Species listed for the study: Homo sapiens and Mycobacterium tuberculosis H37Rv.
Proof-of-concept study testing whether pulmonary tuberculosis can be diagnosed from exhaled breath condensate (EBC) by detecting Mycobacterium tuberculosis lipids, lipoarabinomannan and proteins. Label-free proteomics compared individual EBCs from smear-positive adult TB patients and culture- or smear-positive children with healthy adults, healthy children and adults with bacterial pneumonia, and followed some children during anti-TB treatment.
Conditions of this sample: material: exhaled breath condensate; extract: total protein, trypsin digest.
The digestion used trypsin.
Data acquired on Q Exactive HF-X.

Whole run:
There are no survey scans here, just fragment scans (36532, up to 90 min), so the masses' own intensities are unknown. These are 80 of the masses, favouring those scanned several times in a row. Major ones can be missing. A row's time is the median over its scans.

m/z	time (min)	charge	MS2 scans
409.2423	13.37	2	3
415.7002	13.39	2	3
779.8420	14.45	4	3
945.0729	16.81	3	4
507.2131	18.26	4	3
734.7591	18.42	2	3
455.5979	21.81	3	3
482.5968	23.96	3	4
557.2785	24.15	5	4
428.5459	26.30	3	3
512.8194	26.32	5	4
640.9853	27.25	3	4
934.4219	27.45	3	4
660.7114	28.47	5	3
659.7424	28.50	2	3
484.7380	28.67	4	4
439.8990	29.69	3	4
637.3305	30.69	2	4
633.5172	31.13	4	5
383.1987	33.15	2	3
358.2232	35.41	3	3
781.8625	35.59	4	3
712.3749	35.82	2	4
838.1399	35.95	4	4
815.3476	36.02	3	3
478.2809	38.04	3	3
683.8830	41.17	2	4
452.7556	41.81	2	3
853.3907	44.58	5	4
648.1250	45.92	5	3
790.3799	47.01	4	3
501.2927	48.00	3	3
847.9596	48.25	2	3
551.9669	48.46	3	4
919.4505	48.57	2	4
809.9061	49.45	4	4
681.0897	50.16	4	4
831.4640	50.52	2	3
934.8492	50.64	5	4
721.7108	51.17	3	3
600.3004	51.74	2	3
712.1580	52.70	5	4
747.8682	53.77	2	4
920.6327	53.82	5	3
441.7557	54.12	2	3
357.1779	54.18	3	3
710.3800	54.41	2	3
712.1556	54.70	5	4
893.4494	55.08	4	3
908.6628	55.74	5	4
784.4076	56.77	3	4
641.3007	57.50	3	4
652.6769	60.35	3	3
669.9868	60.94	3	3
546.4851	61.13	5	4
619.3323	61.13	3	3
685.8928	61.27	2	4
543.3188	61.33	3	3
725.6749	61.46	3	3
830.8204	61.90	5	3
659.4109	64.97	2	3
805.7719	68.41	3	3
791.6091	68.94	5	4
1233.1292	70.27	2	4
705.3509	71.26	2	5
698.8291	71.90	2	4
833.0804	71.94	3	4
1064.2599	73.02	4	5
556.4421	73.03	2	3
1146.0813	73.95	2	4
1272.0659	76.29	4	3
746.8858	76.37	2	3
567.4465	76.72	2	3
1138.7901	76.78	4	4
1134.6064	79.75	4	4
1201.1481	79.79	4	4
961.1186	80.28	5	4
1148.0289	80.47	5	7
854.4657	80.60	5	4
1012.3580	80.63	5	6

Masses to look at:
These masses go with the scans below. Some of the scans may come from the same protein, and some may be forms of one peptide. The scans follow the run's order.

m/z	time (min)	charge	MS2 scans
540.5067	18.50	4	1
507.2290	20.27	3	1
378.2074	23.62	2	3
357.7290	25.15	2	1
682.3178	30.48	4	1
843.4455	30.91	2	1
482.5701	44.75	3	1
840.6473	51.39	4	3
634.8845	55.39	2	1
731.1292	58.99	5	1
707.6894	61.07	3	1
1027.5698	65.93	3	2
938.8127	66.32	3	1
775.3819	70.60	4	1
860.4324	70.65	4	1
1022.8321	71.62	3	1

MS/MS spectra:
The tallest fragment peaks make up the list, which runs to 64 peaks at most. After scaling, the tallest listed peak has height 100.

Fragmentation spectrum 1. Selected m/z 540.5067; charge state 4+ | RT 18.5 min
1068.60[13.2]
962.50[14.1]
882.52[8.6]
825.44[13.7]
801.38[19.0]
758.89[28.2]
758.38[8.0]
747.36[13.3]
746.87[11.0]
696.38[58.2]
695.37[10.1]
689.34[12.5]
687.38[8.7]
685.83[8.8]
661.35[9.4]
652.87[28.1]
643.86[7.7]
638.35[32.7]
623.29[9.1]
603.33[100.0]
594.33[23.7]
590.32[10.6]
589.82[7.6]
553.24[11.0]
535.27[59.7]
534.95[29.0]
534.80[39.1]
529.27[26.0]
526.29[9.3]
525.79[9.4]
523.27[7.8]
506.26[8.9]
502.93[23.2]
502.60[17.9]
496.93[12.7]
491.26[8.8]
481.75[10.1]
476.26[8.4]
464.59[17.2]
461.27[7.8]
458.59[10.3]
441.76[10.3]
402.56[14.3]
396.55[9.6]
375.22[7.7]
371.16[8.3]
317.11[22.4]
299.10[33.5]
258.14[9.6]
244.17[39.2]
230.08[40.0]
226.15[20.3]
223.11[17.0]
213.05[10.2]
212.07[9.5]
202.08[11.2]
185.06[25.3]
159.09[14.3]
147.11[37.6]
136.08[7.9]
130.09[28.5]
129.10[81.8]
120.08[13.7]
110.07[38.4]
Candidate peptides: unassigned

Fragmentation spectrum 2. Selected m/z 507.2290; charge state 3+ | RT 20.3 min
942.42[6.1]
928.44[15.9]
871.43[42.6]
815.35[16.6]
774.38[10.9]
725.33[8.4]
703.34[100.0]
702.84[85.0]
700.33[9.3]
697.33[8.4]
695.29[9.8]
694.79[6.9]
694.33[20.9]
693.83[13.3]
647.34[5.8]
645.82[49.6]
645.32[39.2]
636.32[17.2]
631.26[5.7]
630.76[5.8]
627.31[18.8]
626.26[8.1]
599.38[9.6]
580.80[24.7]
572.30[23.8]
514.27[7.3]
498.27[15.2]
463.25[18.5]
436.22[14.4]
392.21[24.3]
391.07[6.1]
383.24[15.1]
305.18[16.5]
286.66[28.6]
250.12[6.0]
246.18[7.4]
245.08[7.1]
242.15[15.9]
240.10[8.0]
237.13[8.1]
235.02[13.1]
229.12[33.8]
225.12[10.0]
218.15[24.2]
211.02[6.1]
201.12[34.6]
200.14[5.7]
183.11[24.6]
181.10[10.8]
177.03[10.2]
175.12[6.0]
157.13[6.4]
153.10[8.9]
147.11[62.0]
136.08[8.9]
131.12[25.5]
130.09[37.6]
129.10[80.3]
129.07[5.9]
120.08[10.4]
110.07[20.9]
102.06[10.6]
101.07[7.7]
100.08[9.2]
Candidate peptides: unknown

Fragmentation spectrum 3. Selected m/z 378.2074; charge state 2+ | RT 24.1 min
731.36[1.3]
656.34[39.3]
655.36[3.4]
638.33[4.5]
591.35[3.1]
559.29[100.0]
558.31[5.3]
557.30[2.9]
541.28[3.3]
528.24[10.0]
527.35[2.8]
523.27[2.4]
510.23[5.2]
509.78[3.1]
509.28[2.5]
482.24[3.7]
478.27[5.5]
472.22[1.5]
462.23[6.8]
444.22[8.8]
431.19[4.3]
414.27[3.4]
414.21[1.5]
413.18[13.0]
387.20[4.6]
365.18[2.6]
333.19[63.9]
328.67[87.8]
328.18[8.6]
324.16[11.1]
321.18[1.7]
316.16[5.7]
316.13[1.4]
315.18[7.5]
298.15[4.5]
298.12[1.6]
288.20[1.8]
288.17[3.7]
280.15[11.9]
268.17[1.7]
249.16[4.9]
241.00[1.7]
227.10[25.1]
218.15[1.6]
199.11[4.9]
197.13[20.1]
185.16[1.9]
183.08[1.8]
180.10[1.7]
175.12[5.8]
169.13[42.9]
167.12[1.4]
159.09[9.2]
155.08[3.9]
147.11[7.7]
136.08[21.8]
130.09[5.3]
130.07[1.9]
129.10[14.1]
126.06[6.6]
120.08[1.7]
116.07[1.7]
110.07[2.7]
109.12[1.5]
Candidate peptides:
- VPPESAR [0.99]
From: Protein PafC (pafC, P9WIL9, Mycobacterium tuberculosis)
Annotated peaks: 169.13 a2; 175.12 y1; 197.13 b2; 199.11 int(PE-CO); 227.10 int(PE); 280.15 y5++; 315.18 y3-H2O; 316.16 y3-NH3; 324.16 int(PPE); 328.67 y6++; 333.19 y3; 444.22 y4-H2O; 462.23 y4; 541.28 y5-H2O; 559.29 y5; 638.33 y6-H2O; 656.34 y6

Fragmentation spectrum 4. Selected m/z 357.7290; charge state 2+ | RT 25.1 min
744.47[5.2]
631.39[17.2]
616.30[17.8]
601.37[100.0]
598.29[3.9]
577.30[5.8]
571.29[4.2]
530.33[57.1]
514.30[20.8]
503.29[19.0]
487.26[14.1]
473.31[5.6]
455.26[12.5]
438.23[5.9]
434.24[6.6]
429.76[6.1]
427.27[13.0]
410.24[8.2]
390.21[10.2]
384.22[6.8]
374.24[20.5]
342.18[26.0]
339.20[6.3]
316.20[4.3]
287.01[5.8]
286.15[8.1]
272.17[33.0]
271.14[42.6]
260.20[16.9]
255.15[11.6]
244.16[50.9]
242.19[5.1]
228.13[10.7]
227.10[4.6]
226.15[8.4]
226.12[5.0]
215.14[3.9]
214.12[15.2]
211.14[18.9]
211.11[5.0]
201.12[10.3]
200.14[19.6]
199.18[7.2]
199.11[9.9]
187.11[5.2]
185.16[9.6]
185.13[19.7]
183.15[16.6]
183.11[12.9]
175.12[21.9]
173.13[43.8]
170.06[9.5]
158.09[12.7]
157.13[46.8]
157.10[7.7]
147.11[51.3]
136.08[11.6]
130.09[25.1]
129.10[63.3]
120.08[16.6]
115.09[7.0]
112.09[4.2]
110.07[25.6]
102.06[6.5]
Candidate peptides:
- IAGVNIK [0.90]
From: Complement factor H-related protein 5 (CFHR5, Q9BXR6)
Annotated peaks: 129.10 y1-H2O; 130.09 y1-NH3; 147.11 y1; 157.13 a2; 185.13 b2; 228.13 int(AGV); 242.19 y2-H2O; 260.20 y2; 271.14 int(GVN); 342.18 int(AGVN); 374.24 y3; 384.22 int(GVNI); 427.27 a5; 438.23 b5-NH3; 455.26 b5; 473.31 y4; 530.33 y5; 601.37 y6

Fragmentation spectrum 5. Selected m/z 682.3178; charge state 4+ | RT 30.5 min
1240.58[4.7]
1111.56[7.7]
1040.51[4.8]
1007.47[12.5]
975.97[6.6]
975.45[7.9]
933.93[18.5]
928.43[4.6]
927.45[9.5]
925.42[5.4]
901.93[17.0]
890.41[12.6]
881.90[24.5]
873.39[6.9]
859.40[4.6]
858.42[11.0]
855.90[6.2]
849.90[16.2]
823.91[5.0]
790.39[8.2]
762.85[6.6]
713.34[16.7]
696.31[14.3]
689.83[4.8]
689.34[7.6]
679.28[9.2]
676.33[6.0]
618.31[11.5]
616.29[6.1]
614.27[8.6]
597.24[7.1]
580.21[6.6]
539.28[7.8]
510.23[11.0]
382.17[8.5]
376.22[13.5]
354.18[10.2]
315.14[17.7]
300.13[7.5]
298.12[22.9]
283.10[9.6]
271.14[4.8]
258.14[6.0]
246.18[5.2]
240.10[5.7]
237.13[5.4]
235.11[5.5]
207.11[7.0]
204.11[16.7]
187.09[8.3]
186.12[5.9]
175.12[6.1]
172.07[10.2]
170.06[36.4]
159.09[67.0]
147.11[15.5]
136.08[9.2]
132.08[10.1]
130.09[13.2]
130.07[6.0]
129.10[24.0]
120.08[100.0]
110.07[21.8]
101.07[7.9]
Candidate peptides: not identified

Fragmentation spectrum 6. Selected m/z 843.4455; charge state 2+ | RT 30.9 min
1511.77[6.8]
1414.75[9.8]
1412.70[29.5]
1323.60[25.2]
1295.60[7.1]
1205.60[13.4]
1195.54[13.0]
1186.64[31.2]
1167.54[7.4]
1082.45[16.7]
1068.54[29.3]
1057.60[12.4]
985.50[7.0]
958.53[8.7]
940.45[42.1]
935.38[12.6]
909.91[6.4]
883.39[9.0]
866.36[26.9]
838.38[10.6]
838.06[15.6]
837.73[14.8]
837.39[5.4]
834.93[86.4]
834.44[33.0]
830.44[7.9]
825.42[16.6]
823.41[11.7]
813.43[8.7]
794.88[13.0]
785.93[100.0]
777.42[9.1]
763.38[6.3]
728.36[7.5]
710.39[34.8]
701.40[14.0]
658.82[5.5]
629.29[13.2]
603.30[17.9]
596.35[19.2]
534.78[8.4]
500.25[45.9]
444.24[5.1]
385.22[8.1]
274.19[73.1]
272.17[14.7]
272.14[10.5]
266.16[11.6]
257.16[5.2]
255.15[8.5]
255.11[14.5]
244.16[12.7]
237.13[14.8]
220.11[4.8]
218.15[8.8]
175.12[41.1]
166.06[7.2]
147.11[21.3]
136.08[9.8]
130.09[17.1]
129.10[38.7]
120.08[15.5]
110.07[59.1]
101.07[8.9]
Candidate peptides:
- DRLDEVKEQVAEVR [0.99]
From: Apolipoprotein E (APOE, P02649)
Annotated peaks: 101.07 immonium Q; 175.12 y1; 255.11 b2-NH3; 257.16 y2-NH3; 272.14 b2; 274.19 y2; 385.22 b3; 500.25 b4; 629.29 b5; 701.40 y6; 728.36 b6; 777.42 y13-NH3++; 785.93 y13++; 830.44 y7; 834.44 parent-H2O++; 834.93 parent-NH3++; 958.53 y8; 985.50 b8; 1057.60 y9; 1186.64 y10; 1412.70 b12; 1414.75 y12; 1511.77 b13

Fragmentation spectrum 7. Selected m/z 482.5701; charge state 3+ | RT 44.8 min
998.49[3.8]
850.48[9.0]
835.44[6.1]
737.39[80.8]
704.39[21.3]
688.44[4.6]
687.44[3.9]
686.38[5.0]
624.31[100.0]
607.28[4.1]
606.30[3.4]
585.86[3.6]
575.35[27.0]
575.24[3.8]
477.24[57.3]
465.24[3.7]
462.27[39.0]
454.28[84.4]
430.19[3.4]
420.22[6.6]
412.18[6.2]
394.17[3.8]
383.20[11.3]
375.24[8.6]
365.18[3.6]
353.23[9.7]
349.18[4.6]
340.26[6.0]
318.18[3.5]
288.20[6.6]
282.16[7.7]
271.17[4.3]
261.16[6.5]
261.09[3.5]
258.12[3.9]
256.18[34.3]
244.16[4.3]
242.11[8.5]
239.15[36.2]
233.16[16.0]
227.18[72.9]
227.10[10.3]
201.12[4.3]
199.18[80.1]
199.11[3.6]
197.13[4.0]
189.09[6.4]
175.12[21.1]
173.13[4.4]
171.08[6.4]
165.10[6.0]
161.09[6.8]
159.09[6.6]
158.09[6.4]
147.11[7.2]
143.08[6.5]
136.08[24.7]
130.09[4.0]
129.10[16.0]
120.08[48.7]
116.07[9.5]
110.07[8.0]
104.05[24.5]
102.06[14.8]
Candidate peptides:
- STSTAYMELSSLR [0.99]
From: Immunoglobulin heavy variable 1-69D (IGHV1-69D, A0A0B4J2H0) (or a close relative)
Annotated peaks: 102.06 immonium E; 104.05 immonium M; 136.08 immonium Y; 158.09 y1-NH3; 161.09 a2; 171.08 b2-H2O; 175.12 y1; 189.09 b2; 271.17 y2-NH3; 288.20 y2; 375.24 y3; 430.19 b5-H2O; 462.27 y4; 575.35 y5; 686.38 y6-H2O; 704.39 y6; 835.44 y7; 998.49 y8

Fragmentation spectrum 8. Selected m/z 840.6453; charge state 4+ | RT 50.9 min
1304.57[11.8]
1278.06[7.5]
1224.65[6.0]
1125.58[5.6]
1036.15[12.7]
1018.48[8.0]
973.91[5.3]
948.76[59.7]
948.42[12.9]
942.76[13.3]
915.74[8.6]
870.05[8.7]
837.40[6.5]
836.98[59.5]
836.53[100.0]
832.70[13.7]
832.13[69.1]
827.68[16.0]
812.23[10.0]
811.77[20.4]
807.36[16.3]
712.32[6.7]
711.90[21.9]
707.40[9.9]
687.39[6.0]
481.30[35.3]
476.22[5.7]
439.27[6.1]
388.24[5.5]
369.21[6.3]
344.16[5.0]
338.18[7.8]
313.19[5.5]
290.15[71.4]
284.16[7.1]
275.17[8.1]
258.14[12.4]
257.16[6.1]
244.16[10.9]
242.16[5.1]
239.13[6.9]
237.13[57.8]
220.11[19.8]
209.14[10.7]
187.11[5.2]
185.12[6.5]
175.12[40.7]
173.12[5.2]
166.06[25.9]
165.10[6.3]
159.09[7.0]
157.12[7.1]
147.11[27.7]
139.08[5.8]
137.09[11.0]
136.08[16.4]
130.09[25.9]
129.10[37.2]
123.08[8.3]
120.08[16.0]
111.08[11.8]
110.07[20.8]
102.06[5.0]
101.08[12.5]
Candidate peptides: no confident match

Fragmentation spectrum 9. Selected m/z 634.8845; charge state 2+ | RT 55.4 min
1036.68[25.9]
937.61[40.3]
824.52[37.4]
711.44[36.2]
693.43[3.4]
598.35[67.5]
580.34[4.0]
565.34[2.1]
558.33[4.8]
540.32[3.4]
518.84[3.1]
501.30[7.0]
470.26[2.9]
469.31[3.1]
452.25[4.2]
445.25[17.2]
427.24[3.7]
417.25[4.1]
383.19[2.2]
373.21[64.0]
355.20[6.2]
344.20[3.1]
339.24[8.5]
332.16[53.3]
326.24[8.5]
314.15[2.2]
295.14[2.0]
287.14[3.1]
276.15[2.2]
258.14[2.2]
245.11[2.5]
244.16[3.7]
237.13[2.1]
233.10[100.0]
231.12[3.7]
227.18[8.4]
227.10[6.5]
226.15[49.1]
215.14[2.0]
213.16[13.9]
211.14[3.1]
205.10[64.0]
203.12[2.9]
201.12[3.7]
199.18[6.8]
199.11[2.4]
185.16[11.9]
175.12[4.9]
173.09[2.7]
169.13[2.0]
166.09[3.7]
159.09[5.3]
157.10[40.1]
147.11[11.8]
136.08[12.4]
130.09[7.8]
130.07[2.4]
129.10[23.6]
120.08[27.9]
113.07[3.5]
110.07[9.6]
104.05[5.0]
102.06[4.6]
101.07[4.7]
Candidate peptides:
- TMVLILPKPEK [0.99]
From: Antithrombin-III (SERPINC1, P01008)
Annotated peaks: 102.06 immonium E; 104.05 immonium M; 129.10 y1-H2O; 130.09 y1-NH3; 147.11 y1; 185.16 int(VL-CO); 199.11 int(PE-CO); 199.18 int(LI-CO); 203.12 int(MV-CO); 205.10 a2; 211.14 int(LP); 213.16 int(VL); 226.15 int(PK); 227.10 int(PE); 227.18 int(LI); 231.12 int(MV); 233.10 b2; 258.14 y2-H2O; 276.15 y2; 314.15 b3-H2O; 326.24 int(VLI); 332.16 b3; 339.24 int(LPK); 344.20 int(MVL); 355.20 y3-H2O; 373.21 y3; 417.25 a4; 427.24 b4-H2O; 445.25 b4; 452.25 int(PKPE); 469.31 y8++; 501.30 y4; 518.84 y9++; 540.32 b5-H2O; 558.33 b5; 580.34 y5-H2O; 598.35 y5; 693.43 y6-H2O; 711.44 y6; 824.52 y7; 937.61 y8; 1036.68 y9

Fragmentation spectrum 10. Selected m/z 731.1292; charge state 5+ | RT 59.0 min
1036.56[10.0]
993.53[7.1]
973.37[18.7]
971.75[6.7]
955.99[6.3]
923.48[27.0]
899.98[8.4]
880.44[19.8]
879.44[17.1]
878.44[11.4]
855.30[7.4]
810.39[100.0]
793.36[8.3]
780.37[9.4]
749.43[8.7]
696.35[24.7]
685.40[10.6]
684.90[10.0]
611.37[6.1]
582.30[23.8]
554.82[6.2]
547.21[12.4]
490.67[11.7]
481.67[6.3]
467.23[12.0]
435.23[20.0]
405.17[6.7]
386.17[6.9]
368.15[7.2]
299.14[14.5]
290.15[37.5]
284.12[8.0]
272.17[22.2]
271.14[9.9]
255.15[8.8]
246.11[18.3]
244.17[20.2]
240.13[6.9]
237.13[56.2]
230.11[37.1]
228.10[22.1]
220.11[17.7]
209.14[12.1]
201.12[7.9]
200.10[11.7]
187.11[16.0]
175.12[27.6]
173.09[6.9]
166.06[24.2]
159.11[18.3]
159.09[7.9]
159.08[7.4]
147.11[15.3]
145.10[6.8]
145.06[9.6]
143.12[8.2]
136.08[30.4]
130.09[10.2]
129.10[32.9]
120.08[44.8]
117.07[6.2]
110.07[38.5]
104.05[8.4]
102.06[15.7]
Candidate peptides: unassigned

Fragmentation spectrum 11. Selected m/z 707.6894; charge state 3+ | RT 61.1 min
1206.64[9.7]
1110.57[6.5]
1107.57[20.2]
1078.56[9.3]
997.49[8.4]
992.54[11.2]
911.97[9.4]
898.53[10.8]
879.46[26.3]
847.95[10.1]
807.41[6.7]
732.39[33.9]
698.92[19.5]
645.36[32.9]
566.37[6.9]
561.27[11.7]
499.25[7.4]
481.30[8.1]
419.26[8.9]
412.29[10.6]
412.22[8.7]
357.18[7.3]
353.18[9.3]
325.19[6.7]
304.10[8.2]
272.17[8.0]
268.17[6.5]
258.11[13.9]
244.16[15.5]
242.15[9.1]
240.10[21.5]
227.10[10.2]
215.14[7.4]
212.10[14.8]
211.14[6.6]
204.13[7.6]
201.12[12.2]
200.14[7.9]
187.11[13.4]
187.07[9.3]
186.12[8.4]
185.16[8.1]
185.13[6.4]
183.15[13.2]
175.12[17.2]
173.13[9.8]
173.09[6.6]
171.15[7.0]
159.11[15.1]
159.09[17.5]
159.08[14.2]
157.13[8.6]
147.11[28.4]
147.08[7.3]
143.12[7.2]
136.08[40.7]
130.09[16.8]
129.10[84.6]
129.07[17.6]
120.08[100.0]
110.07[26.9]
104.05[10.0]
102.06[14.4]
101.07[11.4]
Candidate peptides:
- EQLQDMGLVDLFSPEK[+57.0215]SK [0.70]
- EQLQDMGLVDLFSPEKSK[+57.0215] [0.05]
- other [0.25]
The site of the modification is ambiguous.
From: Antithrombin-III (SERPINC1, P01008), if the peptide is right
Annotated peaks for the first candidate: 101.07 immonium Q; 102.06 a1; 104.05 immonium M; 120.08 immonium F; 129.10 y1-H2O; 130.09 y1-NH3; 147.11 y1; 240.10 b2-H2O; 258.11 b2; 304.10 int(DMG); 353.18 b3-H2O; 357.18 int(LQD); 412.22 int(PEK[+57.0215]); 419.26 y3; 499.25 b4; 645.36 y5; 732.39 y6; 879.46 y7; 992.54 y8; 1107.57 y9; 1206.64 y10

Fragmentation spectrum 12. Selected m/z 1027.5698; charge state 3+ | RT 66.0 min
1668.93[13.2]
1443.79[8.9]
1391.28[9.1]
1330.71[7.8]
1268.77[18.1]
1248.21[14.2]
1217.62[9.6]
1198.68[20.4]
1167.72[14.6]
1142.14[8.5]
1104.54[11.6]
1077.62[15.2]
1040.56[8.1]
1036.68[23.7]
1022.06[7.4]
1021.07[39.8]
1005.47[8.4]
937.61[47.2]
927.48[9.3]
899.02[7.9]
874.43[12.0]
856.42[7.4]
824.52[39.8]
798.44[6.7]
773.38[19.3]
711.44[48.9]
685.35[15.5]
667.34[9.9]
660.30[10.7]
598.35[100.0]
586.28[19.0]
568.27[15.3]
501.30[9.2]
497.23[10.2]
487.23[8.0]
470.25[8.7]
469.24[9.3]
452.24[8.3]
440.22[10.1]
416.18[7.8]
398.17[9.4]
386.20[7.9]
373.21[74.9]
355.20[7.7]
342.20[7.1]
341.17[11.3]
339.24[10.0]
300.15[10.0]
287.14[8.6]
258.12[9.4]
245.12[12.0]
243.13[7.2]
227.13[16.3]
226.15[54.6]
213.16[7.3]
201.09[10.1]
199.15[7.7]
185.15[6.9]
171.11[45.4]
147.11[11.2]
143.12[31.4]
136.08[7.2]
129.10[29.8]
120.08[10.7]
Relative to scan 9, this peptide measures about 1811.93 Da heavier. Shared peaks include that scan's y1, y3, y4, y5, y6, y7, y8 and y9.
Candidate peptides:
- VAEGTQVLELPFKGDDITMVLILPKPEK [0.99]
From: Antithrombin-III (SERPINC1, P01008)
Annotated peaks: 120.08 immonium F; 143.12 a2; 147.11 y1; 171.11 b2; 226.15 int(PK); 243.13 int(LE); 287.14 int(GTQ); 300.15 b3; 355.20 y3-H2O; 373.21 y3; 386.20 int(GTQV); 416.18 int(EGTQ); 440.22 b5-H2O; 501.30 y4; 568.27 b6-H2O; 586.28 b6; 598.35 y5; 660.30 int(PFKGDD); 667.34 b7-H2O; 685.35 b7; 711.44 y6; 798.44 b8; 824.52 y7; 899.02 y16++; 927.48 b9; 937.61 y8; 1021.07 y18++; 1036.68 y9; 1040.56 b10; 1077.62 y19++; 1142.14 y20++; 1167.72 y10; 1198.68 y21++; 1248.21 y22++; 1268.77 y11; 1391.28 y25++; 1668.93 y15

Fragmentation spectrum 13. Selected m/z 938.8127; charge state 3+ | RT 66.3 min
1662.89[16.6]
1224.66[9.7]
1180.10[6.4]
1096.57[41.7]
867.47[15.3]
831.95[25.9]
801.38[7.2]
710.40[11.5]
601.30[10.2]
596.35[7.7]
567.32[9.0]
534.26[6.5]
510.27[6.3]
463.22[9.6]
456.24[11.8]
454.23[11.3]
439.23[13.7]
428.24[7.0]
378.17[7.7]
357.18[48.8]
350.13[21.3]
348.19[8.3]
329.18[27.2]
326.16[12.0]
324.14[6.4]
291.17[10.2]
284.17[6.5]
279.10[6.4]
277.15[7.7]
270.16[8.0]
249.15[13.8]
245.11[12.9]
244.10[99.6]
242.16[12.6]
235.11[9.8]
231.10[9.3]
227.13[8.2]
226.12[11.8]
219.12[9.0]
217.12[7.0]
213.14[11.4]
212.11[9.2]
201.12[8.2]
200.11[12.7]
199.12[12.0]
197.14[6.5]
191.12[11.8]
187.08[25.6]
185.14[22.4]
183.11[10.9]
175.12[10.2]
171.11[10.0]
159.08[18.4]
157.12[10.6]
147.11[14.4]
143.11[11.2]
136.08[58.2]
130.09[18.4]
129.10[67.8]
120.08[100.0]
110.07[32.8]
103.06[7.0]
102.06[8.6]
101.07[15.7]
Candidate peptides: no peptide assigned

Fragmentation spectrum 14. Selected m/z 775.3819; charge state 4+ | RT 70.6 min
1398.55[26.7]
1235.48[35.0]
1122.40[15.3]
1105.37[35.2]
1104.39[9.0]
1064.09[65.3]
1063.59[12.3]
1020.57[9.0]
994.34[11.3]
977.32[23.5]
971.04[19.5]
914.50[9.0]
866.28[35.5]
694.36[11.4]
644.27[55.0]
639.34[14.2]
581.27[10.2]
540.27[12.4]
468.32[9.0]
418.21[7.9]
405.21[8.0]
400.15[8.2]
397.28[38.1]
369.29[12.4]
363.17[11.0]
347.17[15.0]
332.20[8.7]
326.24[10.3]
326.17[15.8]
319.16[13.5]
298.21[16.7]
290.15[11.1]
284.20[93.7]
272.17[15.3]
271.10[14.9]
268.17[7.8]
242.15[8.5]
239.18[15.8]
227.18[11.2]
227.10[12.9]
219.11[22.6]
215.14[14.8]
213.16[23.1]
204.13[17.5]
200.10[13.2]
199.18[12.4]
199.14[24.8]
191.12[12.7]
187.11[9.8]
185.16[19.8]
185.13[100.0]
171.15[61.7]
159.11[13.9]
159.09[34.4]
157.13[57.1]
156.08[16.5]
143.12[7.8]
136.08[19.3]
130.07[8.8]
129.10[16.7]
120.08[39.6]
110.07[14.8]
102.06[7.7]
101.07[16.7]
Candidate peptides:
- ELTPEVLQEWLDELEEM[+15.9949]M[+15.9949]LVVHMPR [0.60]
- other [0.40]
From: Antithrombin-III (SERPINC1, P01008), if the peptide is right
Annotated peaks: 101.07 immonium Q; 102.06 a1; 110.07 immonium H; 159.09 immonium W; 215.14 a2; 272.17 y2; 326.17 b3-H2O; 540.27 y4; 639.34 y5

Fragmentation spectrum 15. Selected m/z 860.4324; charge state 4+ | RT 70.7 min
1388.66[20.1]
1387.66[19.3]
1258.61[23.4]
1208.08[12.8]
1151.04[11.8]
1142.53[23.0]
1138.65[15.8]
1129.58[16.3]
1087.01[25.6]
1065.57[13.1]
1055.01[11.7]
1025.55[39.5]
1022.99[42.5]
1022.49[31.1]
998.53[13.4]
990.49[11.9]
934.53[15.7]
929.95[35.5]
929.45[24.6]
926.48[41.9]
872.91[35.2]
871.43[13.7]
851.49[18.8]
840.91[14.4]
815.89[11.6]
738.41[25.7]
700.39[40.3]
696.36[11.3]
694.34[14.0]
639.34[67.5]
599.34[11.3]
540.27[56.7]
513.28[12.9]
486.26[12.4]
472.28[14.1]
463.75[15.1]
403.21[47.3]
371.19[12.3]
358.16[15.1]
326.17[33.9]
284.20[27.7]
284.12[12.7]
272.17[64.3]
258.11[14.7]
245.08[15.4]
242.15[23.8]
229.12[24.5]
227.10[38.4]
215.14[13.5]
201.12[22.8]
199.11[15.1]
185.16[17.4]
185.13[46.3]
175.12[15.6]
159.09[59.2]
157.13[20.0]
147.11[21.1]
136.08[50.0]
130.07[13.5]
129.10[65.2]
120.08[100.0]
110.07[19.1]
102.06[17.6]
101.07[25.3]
Candidate peptides:
- VEKELTPEVLQEWLDELEEMM[+15.9949]LVVHMPR [0.95]
From: Antithrombin-III (SERPINC1, P01008)
Annotated peaks: 101.07 immonium Q; 102.06 immonium E; 110.07 immonium H; 159.09 immonium W; 175.12 y1; 199.11 int(TP); 201.12 a2; 215.14 int(LT); 227.10 int(PE); 229.12 b2; 242.15 int(LQ); 245.08 int(DE); 258.11 int(QE); 272.17 y2; 326.17 int(PEV); 358.16 int(LDE); 371.19 int(LQE); 403.21 y3; 463.75 b8++; 472.28 int(KELT); 486.26 b4; 513.28 b9++; 540.27 y4; 599.34 b5; 639.34 y5; 694.34 y11++; 696.36 int(PEVLQE); 700.39 b6; 738.41 y6; 840.91 y14-CH4SO++; 851.49 y7; 872.91 y14++; 926.48 b8; 929.45 y15++; 929.95 y15++ isotope; 934.53 y8-CH4SO; 990.49 y16-CH4SO++; 998.53 y8; 1022.49 y16++; 1022.99 y16++ isotope; 1025.55 b9; 1055.01 y17-CH4SO++; 1065.57 y9-CH4SO; 1087.01 y17++; 1129.58 y9; 1138.65 b10; 1142.53 y18-NH3++; 1151.04 y18++; 1258.61 y10; 1387.66 y11; 1388.66 y11 isotope

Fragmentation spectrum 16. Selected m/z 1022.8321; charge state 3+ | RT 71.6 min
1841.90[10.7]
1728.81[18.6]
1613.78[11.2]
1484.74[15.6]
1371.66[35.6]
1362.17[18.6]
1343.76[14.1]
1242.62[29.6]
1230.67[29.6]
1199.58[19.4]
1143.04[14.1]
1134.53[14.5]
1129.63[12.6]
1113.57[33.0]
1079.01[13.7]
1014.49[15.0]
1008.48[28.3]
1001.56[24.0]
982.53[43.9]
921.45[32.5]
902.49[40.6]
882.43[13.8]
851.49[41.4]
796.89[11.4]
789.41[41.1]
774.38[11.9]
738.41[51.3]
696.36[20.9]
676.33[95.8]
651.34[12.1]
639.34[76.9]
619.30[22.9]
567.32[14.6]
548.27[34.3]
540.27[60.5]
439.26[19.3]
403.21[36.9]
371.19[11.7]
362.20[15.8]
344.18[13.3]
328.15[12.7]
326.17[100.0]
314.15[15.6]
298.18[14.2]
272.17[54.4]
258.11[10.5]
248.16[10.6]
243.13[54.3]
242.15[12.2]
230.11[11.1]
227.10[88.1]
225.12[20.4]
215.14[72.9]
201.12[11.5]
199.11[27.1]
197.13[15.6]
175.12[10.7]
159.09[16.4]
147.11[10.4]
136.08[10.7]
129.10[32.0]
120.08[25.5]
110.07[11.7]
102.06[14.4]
Against scan 15, the neutral mass is about 372.23 Da lighter. Shared peaks include scan 15's y1, y2, y3, y4, y5, y6 and y7.
Candidate peptides:
- ELTPEVLQEWLDELEEMMLVVHMPR [0.90]
From: Antithrombin-III (SERPINC1, P01008)
Annotated peaks: 102.06 a1; 110.07 immonium H; 159.09 immonium W; 175.12 y1; 199.11 int(TP); 215.14 a2; 225.12 b2-H2O; 227.10 int(PE); 230.11 int(QE-CO); 242.15 int(LQ); 243.13 b2; 258.11 int(QE); 272.17 y2; 326.17 b3-H2O; 328.15 int(TPE); 344.18 b3; 371.19 int(LQE); 403.21 y3; 439.26 int(PEVL); 540.27 y4; 567.32 int(PEVLQ); 639.34 y5; 651.34 b6-H2O; 696.36 int(PEVLQE); 738.41 y6; 851.49 y7; 921.45 y15++; 982.53 y8; 1014.49 y16++; 1079.01 y17++; 1113.57 y9; 1134.53 y18-NH3++; 1143.04 y18++; 1199.58 y19++; 1242.62 y10; 1362.17 y22++; 1371.66 y11; 1484.74 y12; 1613.78 y13; 1728.81 y14; 1841.90 y15

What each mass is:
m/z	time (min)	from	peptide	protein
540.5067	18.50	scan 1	unassigned	-
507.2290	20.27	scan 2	unassigned	-
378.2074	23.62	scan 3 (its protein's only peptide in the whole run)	VPPESAR	pafC (rests on one peptide)
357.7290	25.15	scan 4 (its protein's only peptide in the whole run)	IAGVNIK	CFHR5 (rests on one peptide)
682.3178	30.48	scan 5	unassigned	-
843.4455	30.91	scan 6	DRLDEVKEQVAEVR	APOE
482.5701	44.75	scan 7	STSTAYMELSSLR	IGHV1-69D (or a close relative)
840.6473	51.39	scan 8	unassigned	-
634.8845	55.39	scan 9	TMVLILPKPEK	SERPINC1
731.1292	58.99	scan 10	unassigned	-
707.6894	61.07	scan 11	EQLQDMGLVDLFSPEK[+57.0215]SK (uncertain)	SERPINC1, if the peptide is right
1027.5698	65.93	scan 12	VAEGTQVLELPFKGDDITMVLILPKPEK	SERPINC1
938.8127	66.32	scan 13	unassigned	-
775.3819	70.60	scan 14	ELTPEVLQEWLDELEEM[+15.9949]M[+15.9949]LVVHMPR (uncertain)	SERPINC1, if the peptide is right
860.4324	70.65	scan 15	VEKELTPEVLQEWLDELEEMM[+15.9949]LVVHMPR	SERPINC1
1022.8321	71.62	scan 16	ELTPEVLQEWLDELEEMMLVVHMPR	SERPINC1

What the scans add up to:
- Scans 9, 12, 15 and 16: 4 peptides of Antithrombin-III (SERPINC1, P01008). These scans cover residues 295-322 and 327-354 of its 464 residues. Scans 11 and 14 may belong here too.